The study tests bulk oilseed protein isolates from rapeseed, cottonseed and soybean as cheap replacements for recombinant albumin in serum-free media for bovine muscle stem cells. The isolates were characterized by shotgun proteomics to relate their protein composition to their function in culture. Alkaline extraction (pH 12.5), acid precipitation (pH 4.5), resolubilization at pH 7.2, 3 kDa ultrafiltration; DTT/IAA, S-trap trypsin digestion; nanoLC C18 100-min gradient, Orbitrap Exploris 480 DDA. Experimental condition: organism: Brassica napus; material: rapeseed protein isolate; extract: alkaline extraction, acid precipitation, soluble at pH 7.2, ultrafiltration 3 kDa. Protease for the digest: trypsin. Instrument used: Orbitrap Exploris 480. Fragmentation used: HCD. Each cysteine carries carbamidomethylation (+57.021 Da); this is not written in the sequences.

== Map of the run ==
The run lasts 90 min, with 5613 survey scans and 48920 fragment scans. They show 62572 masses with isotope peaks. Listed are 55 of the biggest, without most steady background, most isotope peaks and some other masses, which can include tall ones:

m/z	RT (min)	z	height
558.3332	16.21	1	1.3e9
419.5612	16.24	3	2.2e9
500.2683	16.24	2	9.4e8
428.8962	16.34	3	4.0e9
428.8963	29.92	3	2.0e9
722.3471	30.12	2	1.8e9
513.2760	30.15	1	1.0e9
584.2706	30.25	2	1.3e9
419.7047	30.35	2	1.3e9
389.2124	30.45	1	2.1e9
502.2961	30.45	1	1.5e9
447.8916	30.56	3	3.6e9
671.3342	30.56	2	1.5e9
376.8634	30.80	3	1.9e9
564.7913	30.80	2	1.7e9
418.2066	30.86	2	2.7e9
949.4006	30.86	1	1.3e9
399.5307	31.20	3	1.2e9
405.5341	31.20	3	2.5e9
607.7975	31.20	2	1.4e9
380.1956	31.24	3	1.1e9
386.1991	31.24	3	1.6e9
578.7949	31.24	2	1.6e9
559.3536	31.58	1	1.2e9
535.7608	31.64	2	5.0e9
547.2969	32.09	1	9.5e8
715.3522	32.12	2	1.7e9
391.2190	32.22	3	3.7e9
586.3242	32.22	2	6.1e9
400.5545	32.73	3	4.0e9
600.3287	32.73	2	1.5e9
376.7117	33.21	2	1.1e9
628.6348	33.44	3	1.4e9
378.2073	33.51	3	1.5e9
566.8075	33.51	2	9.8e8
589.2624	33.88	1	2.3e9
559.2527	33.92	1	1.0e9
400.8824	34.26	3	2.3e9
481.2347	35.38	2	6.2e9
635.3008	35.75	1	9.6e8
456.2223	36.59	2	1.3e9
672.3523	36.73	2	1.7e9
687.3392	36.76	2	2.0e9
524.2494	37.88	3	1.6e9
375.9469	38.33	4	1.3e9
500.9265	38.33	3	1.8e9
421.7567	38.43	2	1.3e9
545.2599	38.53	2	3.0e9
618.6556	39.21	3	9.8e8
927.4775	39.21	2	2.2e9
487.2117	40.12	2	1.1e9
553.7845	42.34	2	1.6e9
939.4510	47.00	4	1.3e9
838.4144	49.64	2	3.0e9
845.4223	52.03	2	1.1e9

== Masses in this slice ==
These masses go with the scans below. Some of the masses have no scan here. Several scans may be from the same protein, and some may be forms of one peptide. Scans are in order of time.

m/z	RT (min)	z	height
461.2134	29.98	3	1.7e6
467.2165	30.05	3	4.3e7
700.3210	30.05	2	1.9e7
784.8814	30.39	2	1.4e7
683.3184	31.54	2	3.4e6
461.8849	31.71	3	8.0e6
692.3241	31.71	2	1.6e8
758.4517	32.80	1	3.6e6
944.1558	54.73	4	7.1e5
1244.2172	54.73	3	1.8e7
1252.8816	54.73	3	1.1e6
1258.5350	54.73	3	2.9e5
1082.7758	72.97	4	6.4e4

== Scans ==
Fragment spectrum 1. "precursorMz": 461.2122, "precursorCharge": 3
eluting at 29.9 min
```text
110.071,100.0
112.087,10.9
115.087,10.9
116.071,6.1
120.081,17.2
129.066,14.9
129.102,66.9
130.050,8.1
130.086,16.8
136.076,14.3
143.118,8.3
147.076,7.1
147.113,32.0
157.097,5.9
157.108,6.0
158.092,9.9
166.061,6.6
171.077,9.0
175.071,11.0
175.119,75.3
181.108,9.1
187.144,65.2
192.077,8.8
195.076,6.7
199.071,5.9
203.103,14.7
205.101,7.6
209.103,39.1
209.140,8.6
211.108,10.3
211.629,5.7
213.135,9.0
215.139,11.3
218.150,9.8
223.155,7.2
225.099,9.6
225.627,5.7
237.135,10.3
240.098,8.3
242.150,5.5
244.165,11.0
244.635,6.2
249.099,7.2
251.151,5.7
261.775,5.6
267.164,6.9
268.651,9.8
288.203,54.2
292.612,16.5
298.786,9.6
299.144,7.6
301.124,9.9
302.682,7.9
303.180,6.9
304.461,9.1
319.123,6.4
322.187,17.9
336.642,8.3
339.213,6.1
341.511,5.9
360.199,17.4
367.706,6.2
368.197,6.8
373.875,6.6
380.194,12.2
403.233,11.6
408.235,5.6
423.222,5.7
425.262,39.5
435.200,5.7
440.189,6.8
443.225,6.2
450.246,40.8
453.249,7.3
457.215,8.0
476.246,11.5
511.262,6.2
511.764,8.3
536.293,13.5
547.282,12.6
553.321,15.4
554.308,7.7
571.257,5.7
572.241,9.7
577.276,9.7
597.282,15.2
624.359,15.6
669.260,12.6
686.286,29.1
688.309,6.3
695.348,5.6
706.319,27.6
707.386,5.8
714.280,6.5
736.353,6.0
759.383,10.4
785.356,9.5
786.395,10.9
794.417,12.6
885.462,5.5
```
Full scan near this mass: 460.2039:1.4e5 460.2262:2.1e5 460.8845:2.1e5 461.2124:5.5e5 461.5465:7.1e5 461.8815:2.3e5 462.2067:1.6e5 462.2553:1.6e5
Best candidate: AHIQM[Oxidation]VNDN[Ammonia-loss]GQR
How sure: more likely than not
Peaks accounted for: y1 at 175.119 | y2 at 303.180 | y3 at 360.199 | y4 at 457.215 | y5 at 572.241 | y6 at 686.286 | y7 at 785.356 | b2 at 209.103 | b3 at 322.187 | b4 at 450.246 | b4++ at 225.627 | b5 at 597.282 | b5++ at 299.144 | y1-H2O at 157.108 | y1-NH3 at 158.092 | y4-NH3 at 440.189 | y6-NH3 at 669.260 | a2 at 181.108 | imm(H) at 110.071 | imm(R-NH3) at 112.087

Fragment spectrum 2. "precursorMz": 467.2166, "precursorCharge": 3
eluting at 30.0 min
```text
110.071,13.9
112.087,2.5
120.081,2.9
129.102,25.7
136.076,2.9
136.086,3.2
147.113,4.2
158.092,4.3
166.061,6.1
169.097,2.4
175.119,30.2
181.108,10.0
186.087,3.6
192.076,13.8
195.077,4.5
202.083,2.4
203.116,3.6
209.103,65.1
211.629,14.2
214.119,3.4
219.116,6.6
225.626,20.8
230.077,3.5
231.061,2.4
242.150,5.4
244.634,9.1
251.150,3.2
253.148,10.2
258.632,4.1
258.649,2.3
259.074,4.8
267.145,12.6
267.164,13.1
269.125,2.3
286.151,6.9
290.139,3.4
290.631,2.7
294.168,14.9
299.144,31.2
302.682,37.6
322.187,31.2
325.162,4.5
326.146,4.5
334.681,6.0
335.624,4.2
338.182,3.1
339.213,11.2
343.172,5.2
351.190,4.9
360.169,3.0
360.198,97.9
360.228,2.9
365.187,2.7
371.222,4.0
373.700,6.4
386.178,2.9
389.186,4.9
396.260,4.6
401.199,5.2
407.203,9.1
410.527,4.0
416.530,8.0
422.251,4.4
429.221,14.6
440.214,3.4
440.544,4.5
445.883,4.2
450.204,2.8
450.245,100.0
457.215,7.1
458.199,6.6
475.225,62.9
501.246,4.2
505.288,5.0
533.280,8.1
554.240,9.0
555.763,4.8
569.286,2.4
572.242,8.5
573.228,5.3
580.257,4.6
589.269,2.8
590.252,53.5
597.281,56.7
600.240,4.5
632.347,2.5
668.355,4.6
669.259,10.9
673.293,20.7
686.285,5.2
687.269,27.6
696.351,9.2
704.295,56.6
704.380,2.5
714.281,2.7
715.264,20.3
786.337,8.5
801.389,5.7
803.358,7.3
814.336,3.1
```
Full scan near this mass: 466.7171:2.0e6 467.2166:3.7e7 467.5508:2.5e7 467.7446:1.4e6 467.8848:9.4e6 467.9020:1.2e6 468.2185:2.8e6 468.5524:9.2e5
Best candidate: AHIQM[Oxidation]VNDN[Deamidated]GQR
How sure: almost certain
Peaks accounted for: y1 at 175.119 | y3 at 360.198 | y4 at 475.225 | y5 at 590.252 | y6 at 704.295 | y7 at 803.358 | b2 at 209.103 | b3 at 322.187 | b4 at 450.245 | b4++ at 225.626 | b5 at 597.281 | b5++ at 299.144 | b6 at 696.351 | y1-NH3 at 158.092 | y2-NH3 at 286.151 | y3-NH3 at 343.172 | y4-H2O at 457.215 | y4-NH3 at 458.199 | y5-H2O at 572.242 | y5-NH3 at 573.228 | y6-H2O at 686.285 | y6-NH3 at 687.269 | y7-NH3 at 786.337 | b5-CH4SO at 533.280 | b5-NH3 at 580.257 | b5-H2O++ at 290.139 | b5-NH3++ at 290.631 | b6-CH4SO at 632.347 | a2 at 181.108 | a4 at 422.251 | a5 at 569.286 | a6 at 668.355 | precursor-CH4SO+++ at 445.883 | int(GQ) at 186.087 | int(ND-CO) at 202.083 | int(VN) at 214.119 | int(ND) at 230.077 | int(DN[Deamidated]) at 231.061 | int(IQ) at 242.150 | int(HI) at 251.150 | int(IQM[Oxidation]) at 389.186 | imm(H) at 110.071 | imm(R-NH3) at 112.087

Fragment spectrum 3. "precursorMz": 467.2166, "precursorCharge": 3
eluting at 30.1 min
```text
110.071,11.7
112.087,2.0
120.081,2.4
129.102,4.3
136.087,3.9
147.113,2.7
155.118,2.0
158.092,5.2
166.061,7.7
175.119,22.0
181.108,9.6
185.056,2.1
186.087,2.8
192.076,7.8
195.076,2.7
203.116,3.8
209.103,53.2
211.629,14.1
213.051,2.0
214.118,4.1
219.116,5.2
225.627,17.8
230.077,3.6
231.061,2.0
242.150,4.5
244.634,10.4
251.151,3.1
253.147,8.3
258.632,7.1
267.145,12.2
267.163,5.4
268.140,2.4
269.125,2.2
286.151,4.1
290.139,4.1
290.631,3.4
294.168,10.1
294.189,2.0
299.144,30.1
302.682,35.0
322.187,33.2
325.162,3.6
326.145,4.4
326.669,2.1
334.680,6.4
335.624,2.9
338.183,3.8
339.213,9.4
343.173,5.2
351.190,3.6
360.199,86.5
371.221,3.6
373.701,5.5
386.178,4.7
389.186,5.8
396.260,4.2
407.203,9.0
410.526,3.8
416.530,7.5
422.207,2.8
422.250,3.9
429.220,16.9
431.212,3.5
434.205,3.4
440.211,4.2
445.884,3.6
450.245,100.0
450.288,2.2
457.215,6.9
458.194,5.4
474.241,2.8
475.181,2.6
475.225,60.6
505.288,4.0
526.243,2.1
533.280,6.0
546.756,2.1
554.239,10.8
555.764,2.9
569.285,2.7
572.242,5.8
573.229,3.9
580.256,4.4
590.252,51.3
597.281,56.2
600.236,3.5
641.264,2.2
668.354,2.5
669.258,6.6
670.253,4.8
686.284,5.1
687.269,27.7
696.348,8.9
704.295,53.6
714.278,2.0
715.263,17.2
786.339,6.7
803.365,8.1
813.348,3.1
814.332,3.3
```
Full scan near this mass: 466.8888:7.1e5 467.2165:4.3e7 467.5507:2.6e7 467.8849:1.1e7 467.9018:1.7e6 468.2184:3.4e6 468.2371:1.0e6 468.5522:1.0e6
The same precursor as scan 2 and at about the same time. Recurring here: that scan's b5++, b6, y1, y3, y4, y5, y6 and y7.
Best candidate: AHIQM[Oxidation]VNDN[Deamidated]GQR
How sure: almost certain
Peaks accounted for: y1 at 175.119 | y3 at 360.199 | y4 at 475.225 | y5 at 590.252 | y6 at 704.295 | y7 at 803.365 | b2 at 209.103 | b3 at 322.187 | b4 at 450.245 | b4++ at 225.627 | b5 at 597.281 | b5++ at 299.144 | b6 at 696.348 | y1-NH3 at 158.092 | y2-NH3 at 286.151 | y3-NH3 at 343.173 | y4-H2O at 457.215 | y4-NH3 at 458.194 | y5-H2O at 572.242 | y5-NH3 at 573.229 | y6-H2O at 686.284 | y6-NH3 at 687.269 | y7-NH3 at 786.339 | b5-CH4SO at 533.280 | b5-NH3 at 580.256 | b5-H2O++ at 290.139 | b5-NH3++ at 290.631 | a2 at 181.108 | a3 at 294.189 | a4 at 422.250 | a5 at 569.285 | a6 at 668.354 | precursor-CH4SO+++ at 445.884 | int(GQ) at 186.087 | int(VN) at 214.118 | int(ND) at 230.077 | int(DN[Deamidated]) at 231.061 | int(IQ) at 242.150 | int(HI) at 251.151 | int(IQM[Oxidation]) at 389.186 | int(HIQM[Oxidation]) at 526.243 | imm(H) at 110.071 | imm(R-NH3) at 112.087

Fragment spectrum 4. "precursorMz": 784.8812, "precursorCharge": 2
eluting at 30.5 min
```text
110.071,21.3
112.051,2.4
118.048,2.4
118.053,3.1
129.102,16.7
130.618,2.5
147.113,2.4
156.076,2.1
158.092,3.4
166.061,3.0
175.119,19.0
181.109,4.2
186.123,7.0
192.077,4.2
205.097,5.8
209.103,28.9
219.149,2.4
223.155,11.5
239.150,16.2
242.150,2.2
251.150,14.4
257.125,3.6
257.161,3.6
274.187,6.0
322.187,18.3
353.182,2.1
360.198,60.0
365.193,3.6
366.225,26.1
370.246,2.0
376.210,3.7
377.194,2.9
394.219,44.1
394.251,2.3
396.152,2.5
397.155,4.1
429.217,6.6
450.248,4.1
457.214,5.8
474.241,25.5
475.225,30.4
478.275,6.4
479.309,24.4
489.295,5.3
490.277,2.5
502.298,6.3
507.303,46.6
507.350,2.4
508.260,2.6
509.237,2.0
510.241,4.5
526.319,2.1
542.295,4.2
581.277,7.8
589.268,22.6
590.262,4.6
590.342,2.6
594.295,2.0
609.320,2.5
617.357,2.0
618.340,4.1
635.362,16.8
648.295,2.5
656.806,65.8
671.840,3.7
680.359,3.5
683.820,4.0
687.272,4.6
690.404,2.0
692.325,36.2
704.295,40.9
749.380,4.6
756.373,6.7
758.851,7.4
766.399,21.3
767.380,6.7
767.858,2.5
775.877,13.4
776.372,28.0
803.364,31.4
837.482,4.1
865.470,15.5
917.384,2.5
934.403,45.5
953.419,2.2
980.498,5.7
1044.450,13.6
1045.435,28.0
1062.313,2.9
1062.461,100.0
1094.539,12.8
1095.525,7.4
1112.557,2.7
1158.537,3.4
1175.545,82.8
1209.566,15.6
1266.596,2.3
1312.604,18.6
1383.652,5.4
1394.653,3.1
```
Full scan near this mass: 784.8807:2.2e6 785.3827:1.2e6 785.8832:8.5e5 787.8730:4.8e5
Against scan 2, this peptide measures about 169.12 Da heavier. Shared peaks include that scan's y1, y3, y6 and y7. Shifted by that mass: that scan's b5 to 766.399 (b7 here), b6 to 865.470 (b8 here).
Best candidate: GKAHIQMVN[Deamidated]DNGQR
How sure: more likely than not
Other candidates: GKAHIQMVNDN[Deamidated]GQR, less likely
The doubt is over which residue is modified.
Fragments explained for the first candidate: y1 at 175.119 | y3 at 360.198 | y4 at 474.241 | y5 at 589.268 | y6 at 704.295 | y7 at 803.364 | y8 at 934.403 | y9 at 1062.461 | y10 at 1175.545 | y11 at 1312.604 | y11++ at 656.806 | y12 at 1383.652 | y12++ at 692.325 | y13++ at 756.373 | b2 at 186.123 | b3 at 257.161 | b4 at 394.219 | b5 at 507.303 | b6 at 635.362 | b7 at 766.399 | b8 at 865.470 | b9 at 980.498 | b10 at 1095.525 | b11 at 1209.566 | b12 at 1266.596 | b13 at 1394.653 | y1-NH3 at 158.092 | y4-NH3 at 457.214 | y6-NH3 at 687.272 | y8-NH3 at 917.384 | y9-H2O at 1044.450 | y9-NH3 at 1045.435 | y11-NH3++ at 648.295 | b3-H2O at 239.150 | b4-H2O at 376.210 | b4-NH3 at 377.194 | b5-H2O at 489.295 | b5-NH3 at 490.277 | b6-H2O at 617.357 | b6-NH3 at 618.340 | b7-NH3 at 749.380 | a4 at 366.225 | a5 at 479.309 | precursor-H2O++ at 775.877 | precursor-NH3++ at 776.372 | int(AH-CO) at 181.109 | int(AH) at 209.103 | int(HI-CO) at 223.155 | int(IQ) at 242.150 | int(HI) at 251.150 | int(AHI) at 322.187 | int(AHIQ) at 450.248 | imm(H) at 110.071

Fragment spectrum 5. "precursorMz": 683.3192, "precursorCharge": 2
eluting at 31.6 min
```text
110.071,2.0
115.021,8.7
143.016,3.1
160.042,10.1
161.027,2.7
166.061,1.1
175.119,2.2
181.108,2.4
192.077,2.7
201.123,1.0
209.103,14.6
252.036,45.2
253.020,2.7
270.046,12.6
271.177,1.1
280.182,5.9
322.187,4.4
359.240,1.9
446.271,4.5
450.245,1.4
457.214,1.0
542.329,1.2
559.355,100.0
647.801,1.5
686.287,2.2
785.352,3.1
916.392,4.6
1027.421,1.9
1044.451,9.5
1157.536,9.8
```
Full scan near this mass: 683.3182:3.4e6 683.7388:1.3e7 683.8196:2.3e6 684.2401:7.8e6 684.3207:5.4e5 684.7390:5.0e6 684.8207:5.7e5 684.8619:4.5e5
Best candidate: AHIQMVNDN[Ammonia-loss]GQR
How sure: about even
Other candidates: AHIQMVNDNGQ[Ammonia-loss]R, less likely; AHIQMVN[Ammonia-loss]DNGQR, less likely
The doubt is over which residue is modified.
Fragments explained for the first candidate: y1 at 175.119 | y4 at 457.214 | y6 at 686.287 | y7 at 785.352 | y8 at 916.392 | y9 at 1044.451 | y10 at 1157.536 | y11++ at 647.801 | b2 at 209.103 | b3 at 322.187 | b4 at 450.245 | y9-NH3 at 1027.421 | a2 at 181.108 | imm(H) at 110.071

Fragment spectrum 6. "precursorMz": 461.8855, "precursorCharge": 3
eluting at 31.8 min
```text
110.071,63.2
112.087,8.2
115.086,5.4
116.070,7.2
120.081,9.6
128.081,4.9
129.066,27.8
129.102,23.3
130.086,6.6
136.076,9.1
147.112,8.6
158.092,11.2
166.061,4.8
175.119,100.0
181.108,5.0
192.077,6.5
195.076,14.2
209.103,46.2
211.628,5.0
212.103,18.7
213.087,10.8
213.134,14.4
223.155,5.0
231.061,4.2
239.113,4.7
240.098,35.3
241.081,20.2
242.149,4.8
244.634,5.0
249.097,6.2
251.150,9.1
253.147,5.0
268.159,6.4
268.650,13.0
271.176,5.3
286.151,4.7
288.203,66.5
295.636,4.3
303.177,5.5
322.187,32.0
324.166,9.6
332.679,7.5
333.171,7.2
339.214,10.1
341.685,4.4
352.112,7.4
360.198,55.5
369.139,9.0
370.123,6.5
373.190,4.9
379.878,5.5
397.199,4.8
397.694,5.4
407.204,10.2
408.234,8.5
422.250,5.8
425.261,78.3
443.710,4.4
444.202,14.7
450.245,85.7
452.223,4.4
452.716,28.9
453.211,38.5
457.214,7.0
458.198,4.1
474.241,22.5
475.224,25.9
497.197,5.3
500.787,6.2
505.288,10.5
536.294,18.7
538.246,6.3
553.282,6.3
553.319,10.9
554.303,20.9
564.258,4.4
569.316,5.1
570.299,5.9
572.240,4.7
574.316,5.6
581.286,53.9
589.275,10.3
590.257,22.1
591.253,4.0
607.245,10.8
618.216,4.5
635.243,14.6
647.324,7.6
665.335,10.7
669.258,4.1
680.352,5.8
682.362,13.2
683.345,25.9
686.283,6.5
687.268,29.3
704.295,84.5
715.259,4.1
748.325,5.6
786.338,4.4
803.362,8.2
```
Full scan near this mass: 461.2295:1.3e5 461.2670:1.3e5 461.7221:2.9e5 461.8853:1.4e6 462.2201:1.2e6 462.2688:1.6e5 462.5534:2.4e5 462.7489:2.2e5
Against scan 2, this peptide measures about 15.99 Da lighter. Shared peaks include scan 2's b3, b4, y1, y3, y4, y5, y6 and y7. Shifted by that mass: scan 2's b5 to 581.286, b6 to 680.352.
Best candidate: AHIQMVNDN[Deamidated]GQR
How sure: almost certain
Peaks accounted for: y1 at 175.119 | y2 at 303.177 | y3 at 360.198 | y4 at 475.224 | y5 at 590.257 | y6 at 704.295 | y7 at 803.362 | b2 at 209.103 | b3 at 322.187 | b4 at 450.245 | b5 at 581.286 | b6 at 680.352 | y1-NH3 at 158.092 | y2-NH3 at 286.151 | y4-H2O at 457.214 | y4-NH3 at 458.198 | y5-H2O at 572.240 | y6-H2O at 686.283 | y6-NH3 at 687.268 | y7-NH3 at 786.338 | b5-NH3 at 564.258 | a2 at 181.108 | a4 at 422.250 | int(HI-CO) at 223.155 | int(DN[Deamidated]) at 231.061 | int(IQ) at 242.149 | int(HI) at 251.150 | int(IQM) at 373.190 | imm(H) at 110.071 | imm(R-NH3) at 112.087

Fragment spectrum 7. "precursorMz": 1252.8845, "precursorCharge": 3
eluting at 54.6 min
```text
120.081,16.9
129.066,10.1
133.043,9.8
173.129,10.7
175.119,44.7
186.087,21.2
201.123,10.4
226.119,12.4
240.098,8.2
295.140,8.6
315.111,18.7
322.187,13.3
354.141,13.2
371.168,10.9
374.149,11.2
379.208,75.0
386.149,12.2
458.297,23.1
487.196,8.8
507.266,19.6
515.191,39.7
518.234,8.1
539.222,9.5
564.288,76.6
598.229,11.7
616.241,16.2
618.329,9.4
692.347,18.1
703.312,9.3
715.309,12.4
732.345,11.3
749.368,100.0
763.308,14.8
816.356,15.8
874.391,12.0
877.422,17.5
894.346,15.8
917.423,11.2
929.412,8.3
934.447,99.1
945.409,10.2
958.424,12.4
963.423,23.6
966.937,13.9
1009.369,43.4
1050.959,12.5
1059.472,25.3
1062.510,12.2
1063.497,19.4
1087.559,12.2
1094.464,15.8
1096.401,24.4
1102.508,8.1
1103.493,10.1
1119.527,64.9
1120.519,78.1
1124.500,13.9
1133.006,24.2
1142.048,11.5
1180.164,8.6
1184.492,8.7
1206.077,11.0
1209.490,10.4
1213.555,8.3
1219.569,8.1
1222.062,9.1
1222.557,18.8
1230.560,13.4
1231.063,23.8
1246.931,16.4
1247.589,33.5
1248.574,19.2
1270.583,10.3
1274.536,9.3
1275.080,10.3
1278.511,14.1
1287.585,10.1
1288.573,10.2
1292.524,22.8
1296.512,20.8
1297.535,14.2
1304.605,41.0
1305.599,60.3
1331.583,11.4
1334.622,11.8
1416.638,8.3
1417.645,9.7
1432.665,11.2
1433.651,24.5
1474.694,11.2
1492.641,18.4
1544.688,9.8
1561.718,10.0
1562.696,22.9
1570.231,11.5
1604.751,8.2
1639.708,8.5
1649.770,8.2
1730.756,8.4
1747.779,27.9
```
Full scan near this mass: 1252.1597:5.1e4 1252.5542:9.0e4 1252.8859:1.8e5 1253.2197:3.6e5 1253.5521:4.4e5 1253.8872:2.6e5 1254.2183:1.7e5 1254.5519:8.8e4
Best candidate: VTPGCAETFMDSPVFGQGQGQEQGQ[Deamidated]GQGQGQGQGFR
How sure: less likely
Other candidates: VTPGCAETFMDSPVFGQGQGQEQ[Deamidated]GQGQGQGQGQGFR, less likely; VTPGCAETFMDSPVFGQGQGQEQGQGQ[Deamidated]GQGQGQGFR, less likely
The doubt is over which residue is modified.
Fragments explained for the first candidate: y1 at 175.119 | y2 at 322.187 | y3 at 379.208 | y4 at 507.266 | y5 at 564.288 | y6 at 692.347 | y7 at 749.368 | y8 at 877.422 | y9 at 934.447 | y10 at 1062.510 | y11 at 1119.527 | y12 at 1248.574 | y13 at 1305.599 | y14 at 1433.651 | y15 at 1562.696 | y17 at 1747.779 | y17++ at 874.391 | y19++ at 966.937 | y21++ at 1059.472 | y22++ at 1133.006 | y24++ at 1231.063 | b2 at 201.123 | b7 at 715.309 | b8 at 816.356 | b9 at 963.423 | b10 at 1094.464 | b11 at 1209.490 | b12 at 1296.512 | b14 at 1492.641 | b15 at 1639.708 | y7-NH3 at 732.345 | y9-NH3 at 917.423 | y11-NH3 at 1102.508 | y13-NH3 at 1288.573 | y15-H2O at 1544.688 | y17-NH3 at 1730.756 | y18-H2O++ at 929.412 | y19-NH3++ at 958.424 | y21-NH3++ at 1050.959 | y22-NH3++ at 1124.500 | y24-H2O++ at 1222.062 | y24-NH3++ at 1222.557 | b9-H2O at 945.409 | b12-H2O at 1278.511 | a2 at 173.129 | int(GQ) at 186.087 | int(PGC) at 315.111 | int(GQGQ) at 371.168 | int(PGCA) at 386.149 | int(PGCAE) at 515.191 | int(PGCAET) at 616.241 | imm(F) at 120.081 | imm(C(cam)) at 133.043

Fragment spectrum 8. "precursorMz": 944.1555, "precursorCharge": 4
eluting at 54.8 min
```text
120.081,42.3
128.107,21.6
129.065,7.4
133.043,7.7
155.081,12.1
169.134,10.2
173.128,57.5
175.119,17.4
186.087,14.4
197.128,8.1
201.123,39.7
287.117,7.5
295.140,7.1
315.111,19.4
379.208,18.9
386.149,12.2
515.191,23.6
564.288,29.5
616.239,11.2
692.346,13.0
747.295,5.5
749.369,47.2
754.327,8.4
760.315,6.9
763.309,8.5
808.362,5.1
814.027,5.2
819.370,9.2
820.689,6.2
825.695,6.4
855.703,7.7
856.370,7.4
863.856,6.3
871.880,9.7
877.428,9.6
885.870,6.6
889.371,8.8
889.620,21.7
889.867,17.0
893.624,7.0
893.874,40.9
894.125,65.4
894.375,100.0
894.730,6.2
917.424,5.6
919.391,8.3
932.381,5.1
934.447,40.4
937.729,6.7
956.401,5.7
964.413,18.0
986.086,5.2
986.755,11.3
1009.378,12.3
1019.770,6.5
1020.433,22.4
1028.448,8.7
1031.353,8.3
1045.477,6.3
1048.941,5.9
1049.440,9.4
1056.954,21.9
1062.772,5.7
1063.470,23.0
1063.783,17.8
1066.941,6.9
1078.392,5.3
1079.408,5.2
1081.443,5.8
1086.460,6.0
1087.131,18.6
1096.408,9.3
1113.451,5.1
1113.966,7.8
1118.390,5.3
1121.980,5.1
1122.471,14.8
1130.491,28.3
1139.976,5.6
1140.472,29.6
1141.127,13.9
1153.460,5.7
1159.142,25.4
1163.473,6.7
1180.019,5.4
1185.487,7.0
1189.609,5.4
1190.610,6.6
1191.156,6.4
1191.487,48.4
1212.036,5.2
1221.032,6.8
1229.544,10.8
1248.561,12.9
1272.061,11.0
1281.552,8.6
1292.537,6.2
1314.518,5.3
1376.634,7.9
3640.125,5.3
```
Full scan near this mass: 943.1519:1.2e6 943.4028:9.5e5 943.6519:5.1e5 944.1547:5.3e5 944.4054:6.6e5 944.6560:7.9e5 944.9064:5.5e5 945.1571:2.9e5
Best candidate: VTPGCAETFM[Oxidation]DSPVFGQGQGQ[Deamidated]EQGQ[Deamidated]GQGQGQGQGFR
How sure: less likely
Other candidates: VTPGCAETFM[Oxidation]DSPVFGQGQ[Deamidated]GQEQGQ[Deamidated]GQGQGQGQGFR, less likely; VTPGCAETFM[Oxidation]DSPVFGQGQGQEQ[Deamidated]GQ[Deamidated]GQGQGQGQGFR, less likely; VTPGCAETFM[Oxidation]DSPVFGQ[Deamidated]GQGQEQGQ[Deamidated]GQGQGQGQGFR, less likely
The doubt is over which residue is modified.
Fragments explained for the first candidate: y1 at 175.119 | y3 at 379.208 | y5 at 564.288 | y6 at 692.346 | y7 at 749.369 | y8 at 877.428 | y9 at 934.447 | y12 at 1248.561 | y34++++ at 894.125 | y35++++ at 919.391 | b2 at 201.123 | y9-NH3 at 917.424 | y10-NH3 at 1045.477 | a2 at 173.128 | int(PGC) at 315.111 | int(PGCA) at 386.149 | int(PGCAE) at 515.191 | int(PGCAET) at 616.239 | imm(F) at 120.081 | imm(C(cam)) at 133.043 | y34++++ isotope at 894.375

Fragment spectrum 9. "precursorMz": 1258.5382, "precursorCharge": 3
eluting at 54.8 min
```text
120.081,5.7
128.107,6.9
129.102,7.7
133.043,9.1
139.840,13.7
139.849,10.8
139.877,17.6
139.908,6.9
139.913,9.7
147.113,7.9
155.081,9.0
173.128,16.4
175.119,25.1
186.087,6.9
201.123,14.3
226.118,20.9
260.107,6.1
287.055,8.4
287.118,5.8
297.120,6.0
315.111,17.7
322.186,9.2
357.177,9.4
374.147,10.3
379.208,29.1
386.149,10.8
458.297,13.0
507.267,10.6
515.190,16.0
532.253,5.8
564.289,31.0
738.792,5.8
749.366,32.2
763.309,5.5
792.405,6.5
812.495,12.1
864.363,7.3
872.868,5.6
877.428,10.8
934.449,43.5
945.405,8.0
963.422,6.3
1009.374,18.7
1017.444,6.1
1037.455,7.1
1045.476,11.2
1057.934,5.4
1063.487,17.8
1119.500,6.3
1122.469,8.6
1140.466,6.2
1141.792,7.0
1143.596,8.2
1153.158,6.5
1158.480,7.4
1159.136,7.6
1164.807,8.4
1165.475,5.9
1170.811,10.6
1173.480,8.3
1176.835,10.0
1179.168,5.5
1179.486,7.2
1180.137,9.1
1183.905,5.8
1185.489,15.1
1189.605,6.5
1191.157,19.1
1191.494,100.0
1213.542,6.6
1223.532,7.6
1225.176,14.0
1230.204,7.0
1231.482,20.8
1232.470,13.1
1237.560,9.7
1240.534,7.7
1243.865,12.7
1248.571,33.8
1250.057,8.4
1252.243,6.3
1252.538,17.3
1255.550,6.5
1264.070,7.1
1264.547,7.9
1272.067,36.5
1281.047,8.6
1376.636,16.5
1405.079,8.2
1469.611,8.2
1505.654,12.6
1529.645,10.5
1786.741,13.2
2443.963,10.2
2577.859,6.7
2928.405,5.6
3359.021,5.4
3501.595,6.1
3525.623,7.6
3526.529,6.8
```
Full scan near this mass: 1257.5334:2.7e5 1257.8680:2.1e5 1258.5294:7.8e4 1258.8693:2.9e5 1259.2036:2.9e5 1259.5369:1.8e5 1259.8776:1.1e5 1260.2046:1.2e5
Best candidate: VTPGCAETFM[Oxidation]DSPVFGQGQGQEQGQGQ[Deamidated]GQGQGQGFR isolated at M+1
How sure: less likely
Other candidates: VTPGCAETFM[Oxidation]DSPVFGQGQGQ[Deamidated]EQGQGQ[Deamidated]GQGQGQGFR, less likely; VTPGCAETFM[Oxidation]DSPVFGQ[Deamidated]GQGQEQGQGQ[Deamidated]GQGQGQGFR, less likely; VTPGCAETFM[Oxidation]DSPVFGQGQ[Deamidated]GQEQGQGQ[Deamidated]GQGQGQGFR, less likely
Fragments explained for the first candidate: y1 at 175.119 | y2 at 322.186 | y3 at 379.208 | y4 at 507.267 | y5 at 564.289 | y7 at 749.366 | y8 at 877.428 | y9 at 934.449 | y10 at 1063.487 | y10++ at 532.253 | y12 at 1248.571 | b2 at 201.123 | b9 at 963.422 | b9-H2O at 945.405 | a2 at 173.128 | precursor-NH3+++ at 1252.538 | int(PGC) at 315.111 | int(PGCA) at 386.149 | int(PGCAE) at 515.190 | imm(F) at 120.081 | imm(C(cam)) at 133.043

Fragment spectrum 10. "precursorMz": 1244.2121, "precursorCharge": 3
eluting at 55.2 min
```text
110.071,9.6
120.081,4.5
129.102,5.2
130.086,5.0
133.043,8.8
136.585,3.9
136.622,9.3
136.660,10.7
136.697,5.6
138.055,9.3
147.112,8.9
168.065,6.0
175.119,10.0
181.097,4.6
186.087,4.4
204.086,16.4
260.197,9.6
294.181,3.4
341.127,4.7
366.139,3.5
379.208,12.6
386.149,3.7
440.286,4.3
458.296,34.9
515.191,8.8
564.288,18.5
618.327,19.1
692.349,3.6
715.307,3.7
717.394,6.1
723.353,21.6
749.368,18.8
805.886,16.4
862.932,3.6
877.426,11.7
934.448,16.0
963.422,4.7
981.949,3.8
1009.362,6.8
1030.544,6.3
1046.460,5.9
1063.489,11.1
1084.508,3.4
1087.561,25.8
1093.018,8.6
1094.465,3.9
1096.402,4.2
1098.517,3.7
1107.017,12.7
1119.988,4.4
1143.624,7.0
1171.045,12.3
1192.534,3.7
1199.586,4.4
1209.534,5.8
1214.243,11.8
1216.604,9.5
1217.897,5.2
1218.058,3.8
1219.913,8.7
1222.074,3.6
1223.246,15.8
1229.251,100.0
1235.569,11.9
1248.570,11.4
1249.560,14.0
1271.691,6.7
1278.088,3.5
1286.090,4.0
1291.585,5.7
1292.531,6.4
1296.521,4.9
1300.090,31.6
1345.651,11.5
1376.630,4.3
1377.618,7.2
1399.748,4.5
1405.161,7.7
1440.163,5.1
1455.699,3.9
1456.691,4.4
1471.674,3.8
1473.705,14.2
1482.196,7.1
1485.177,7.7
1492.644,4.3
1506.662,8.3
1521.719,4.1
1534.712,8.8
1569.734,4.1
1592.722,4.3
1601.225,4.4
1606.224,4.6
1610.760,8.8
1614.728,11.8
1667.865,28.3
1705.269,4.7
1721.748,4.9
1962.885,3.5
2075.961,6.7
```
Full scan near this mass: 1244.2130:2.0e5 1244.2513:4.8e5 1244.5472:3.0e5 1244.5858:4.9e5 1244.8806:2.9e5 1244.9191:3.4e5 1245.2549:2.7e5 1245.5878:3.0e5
Best candidate: VTPGCAETFMDSPVFGQGQSQEQGQ[Deamidated]EGQGQGQGFR
How sure: highly likely
Other candidates: VTPGCAETFMDSPVFGQGQSQEQ[Deamidated]GQEGQGQGQGFR, less likely
The doubt is over which residue is modified.
Fragments explained for the first candidate: y1 at 175.119 | y3 at 379.208 | y5 at 564.288 | y6 at 692.349 | y7 at 749.368 | y8 at 877.426 | y9 at 934.448 | y10 at 1063.489 | y11 at 1192.534 | y12 at 1249.560 | y13 at 1377.618 | y14 at 1506.662 | y16 at 1721.748 | y20++ at 1046.460 | y21++ at 1119.988 | y23++ at 1218.058 | b7 at 715.307 | b9 at 963.422 | b10 at 1094.465 | b12 at 1296.521 | b14 at 1492.644 | y23-NH3++ at 1209.534 | imm(F) at 120.081 | imm(C(cam)) at 133.043

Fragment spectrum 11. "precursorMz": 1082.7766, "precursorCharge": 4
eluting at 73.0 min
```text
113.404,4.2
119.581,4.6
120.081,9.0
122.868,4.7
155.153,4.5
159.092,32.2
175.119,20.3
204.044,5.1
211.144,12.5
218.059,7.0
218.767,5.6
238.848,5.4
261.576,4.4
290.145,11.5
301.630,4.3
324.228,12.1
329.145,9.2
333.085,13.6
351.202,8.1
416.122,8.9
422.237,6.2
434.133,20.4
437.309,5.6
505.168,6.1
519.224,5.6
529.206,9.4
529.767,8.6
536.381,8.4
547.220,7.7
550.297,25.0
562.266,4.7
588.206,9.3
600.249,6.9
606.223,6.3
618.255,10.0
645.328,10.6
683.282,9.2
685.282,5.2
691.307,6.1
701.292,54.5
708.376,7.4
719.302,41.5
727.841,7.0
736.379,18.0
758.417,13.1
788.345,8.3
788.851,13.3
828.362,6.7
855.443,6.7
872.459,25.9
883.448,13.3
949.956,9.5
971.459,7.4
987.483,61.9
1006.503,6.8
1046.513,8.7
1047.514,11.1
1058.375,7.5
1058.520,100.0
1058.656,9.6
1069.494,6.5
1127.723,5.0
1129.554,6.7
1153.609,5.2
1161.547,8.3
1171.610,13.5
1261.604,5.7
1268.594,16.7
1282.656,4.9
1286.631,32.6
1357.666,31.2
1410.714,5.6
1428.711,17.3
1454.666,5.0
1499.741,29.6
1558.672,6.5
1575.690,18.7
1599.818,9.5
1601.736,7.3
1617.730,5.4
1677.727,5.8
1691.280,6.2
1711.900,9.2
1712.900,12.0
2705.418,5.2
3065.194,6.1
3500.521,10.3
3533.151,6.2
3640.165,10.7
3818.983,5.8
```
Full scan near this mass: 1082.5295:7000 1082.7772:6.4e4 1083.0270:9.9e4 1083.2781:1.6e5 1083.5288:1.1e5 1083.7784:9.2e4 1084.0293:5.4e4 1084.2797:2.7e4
Best candidate: CGDTIATPPGVAQWFYNN[Deamidated]GNEPLILVAAADIAN[Deamidated]NLNQLDR
How sure: more likely than not
Other candidates: CGDTIATPPGVAQWFYNNGN[Deamidated]EPLILVAAADIAN[Deamidated]NLNQLDR, less likely; CGDTIATPPGVAQWFYN[Deamidated]NGNEPLILVAAADIAN[Deamidated]NLNQLDR, less likely
The doubt is over which residue is modified.
Fragments explained for the first candidate: y1 at 175.119 | y2 at 290.145 | y5 at 645.328 | y6 at 758.417 | y7 at 872.459 | y8 at 987.483 | y9 at 1058.520 | y9++ at 529.767 | y10 at 1171.610 | y11 at 1286.631 | y12 at 1357.666 | y13 at 1428.711 | y14 at 1499.741 | y16 at 1711.900 | y24++ at 1282.656 | b2 at 218.059 | b3 at 333.085 | b4 at 434.133 | b5 at 547.220 | b6 at 618.255 | b7 at 719.302 | b11 at 1069.494 | b13 at 1268.594 | b14 at 1454.666 | b15 at 1601.736 | b4-H2O at 416.122 | b5-H2O at 529.206 | b6-H2O at 600.249 | b7-H2O at 701.292 | a5 at 519.224 | a7 at 691.307 | int(PL) at 211.144 | int(PLI) at 324.228 | int(AAAD) at 329.145 | int(PPGV) at 351.202 | int(PPGVA) at 422.237 | int(PLIL) at 437.309 | int(PLILV) at 536.381 | int(PPGVAQ) at 550.297 | imm(F) at 120.081 | imm(W) at 159.092 | y16 isotope at 1712.900

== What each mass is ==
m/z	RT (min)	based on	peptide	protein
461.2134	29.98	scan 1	AHIQM[Oxidation]VNDN[Ammonia-loss]GQR (uncertain)	a variant or close relative of CRU4, if the peptide is right
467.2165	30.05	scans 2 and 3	AHIQM[Oxidation]VNDN[Deamidated]GQR	a variant or close relative of CRU4
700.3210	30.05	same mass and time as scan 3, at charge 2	AHIQM[Oxidation]VNDN[Deamidated]GQR	a variant or close relative of CRU4
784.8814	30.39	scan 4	GKAHIQMVN[Deamidated]DNGQR (site uncertain)	a variant or close relative of CRU4
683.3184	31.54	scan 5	AHIQMVNDN[Ammonia-loss]GQR (only a guess)	a variant or close relative of CRU4, if the peptide is right
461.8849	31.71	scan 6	AHIQMVNDN[Deamidated]GQR	a variant or close relative of CRU4
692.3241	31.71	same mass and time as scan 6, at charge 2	AHIQMVNDN[Deamidated]GQR	a variant or close relative of CRU4
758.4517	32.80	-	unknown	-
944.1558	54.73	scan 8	VTPGCAETFM[Oxidation]DSPVFGQGQGQ[Deamidated]EQGQ[Deamidated]GQGQGQGQGFR (only a guess)	a variant or close relative of CRU4, if the peptide is right
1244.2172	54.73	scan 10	VTPGCAETFMDSPVFGQGQSQEQGQ[Deamidated]EGQGQGQGFR (site uncertain)	a variant or close relative of CRU4
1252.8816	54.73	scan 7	VTPGCAETFMDSPVFGQGQGQEQGQ[Deamidated]GQGQGQGQGFR (site uncertain)	a variant or close relative of CRU4
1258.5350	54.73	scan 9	VTPGCAETFM[Oxidation]DSPVFGQGQGQEQGQGQ[Deamidated]GQGQGQGFR isolated at M+1 (only a guess)	a variant or close relative of CRU4, if the peptide is right
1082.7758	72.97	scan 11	CGDTIATPPGVAQWFYNN[Deamidated]GNEPLILVAAADIAN[Deamidated]NLNQLDR (site uncertain)	a variant or close relative of CRU4

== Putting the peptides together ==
- Scans 2, 3, 4, 6, 7, 10 and 11: 5 peptides of Cruciferin CRU4 (CRU4, P33522) or of its close relatives. Scans 1, 5, 8 and 9 may belong here too.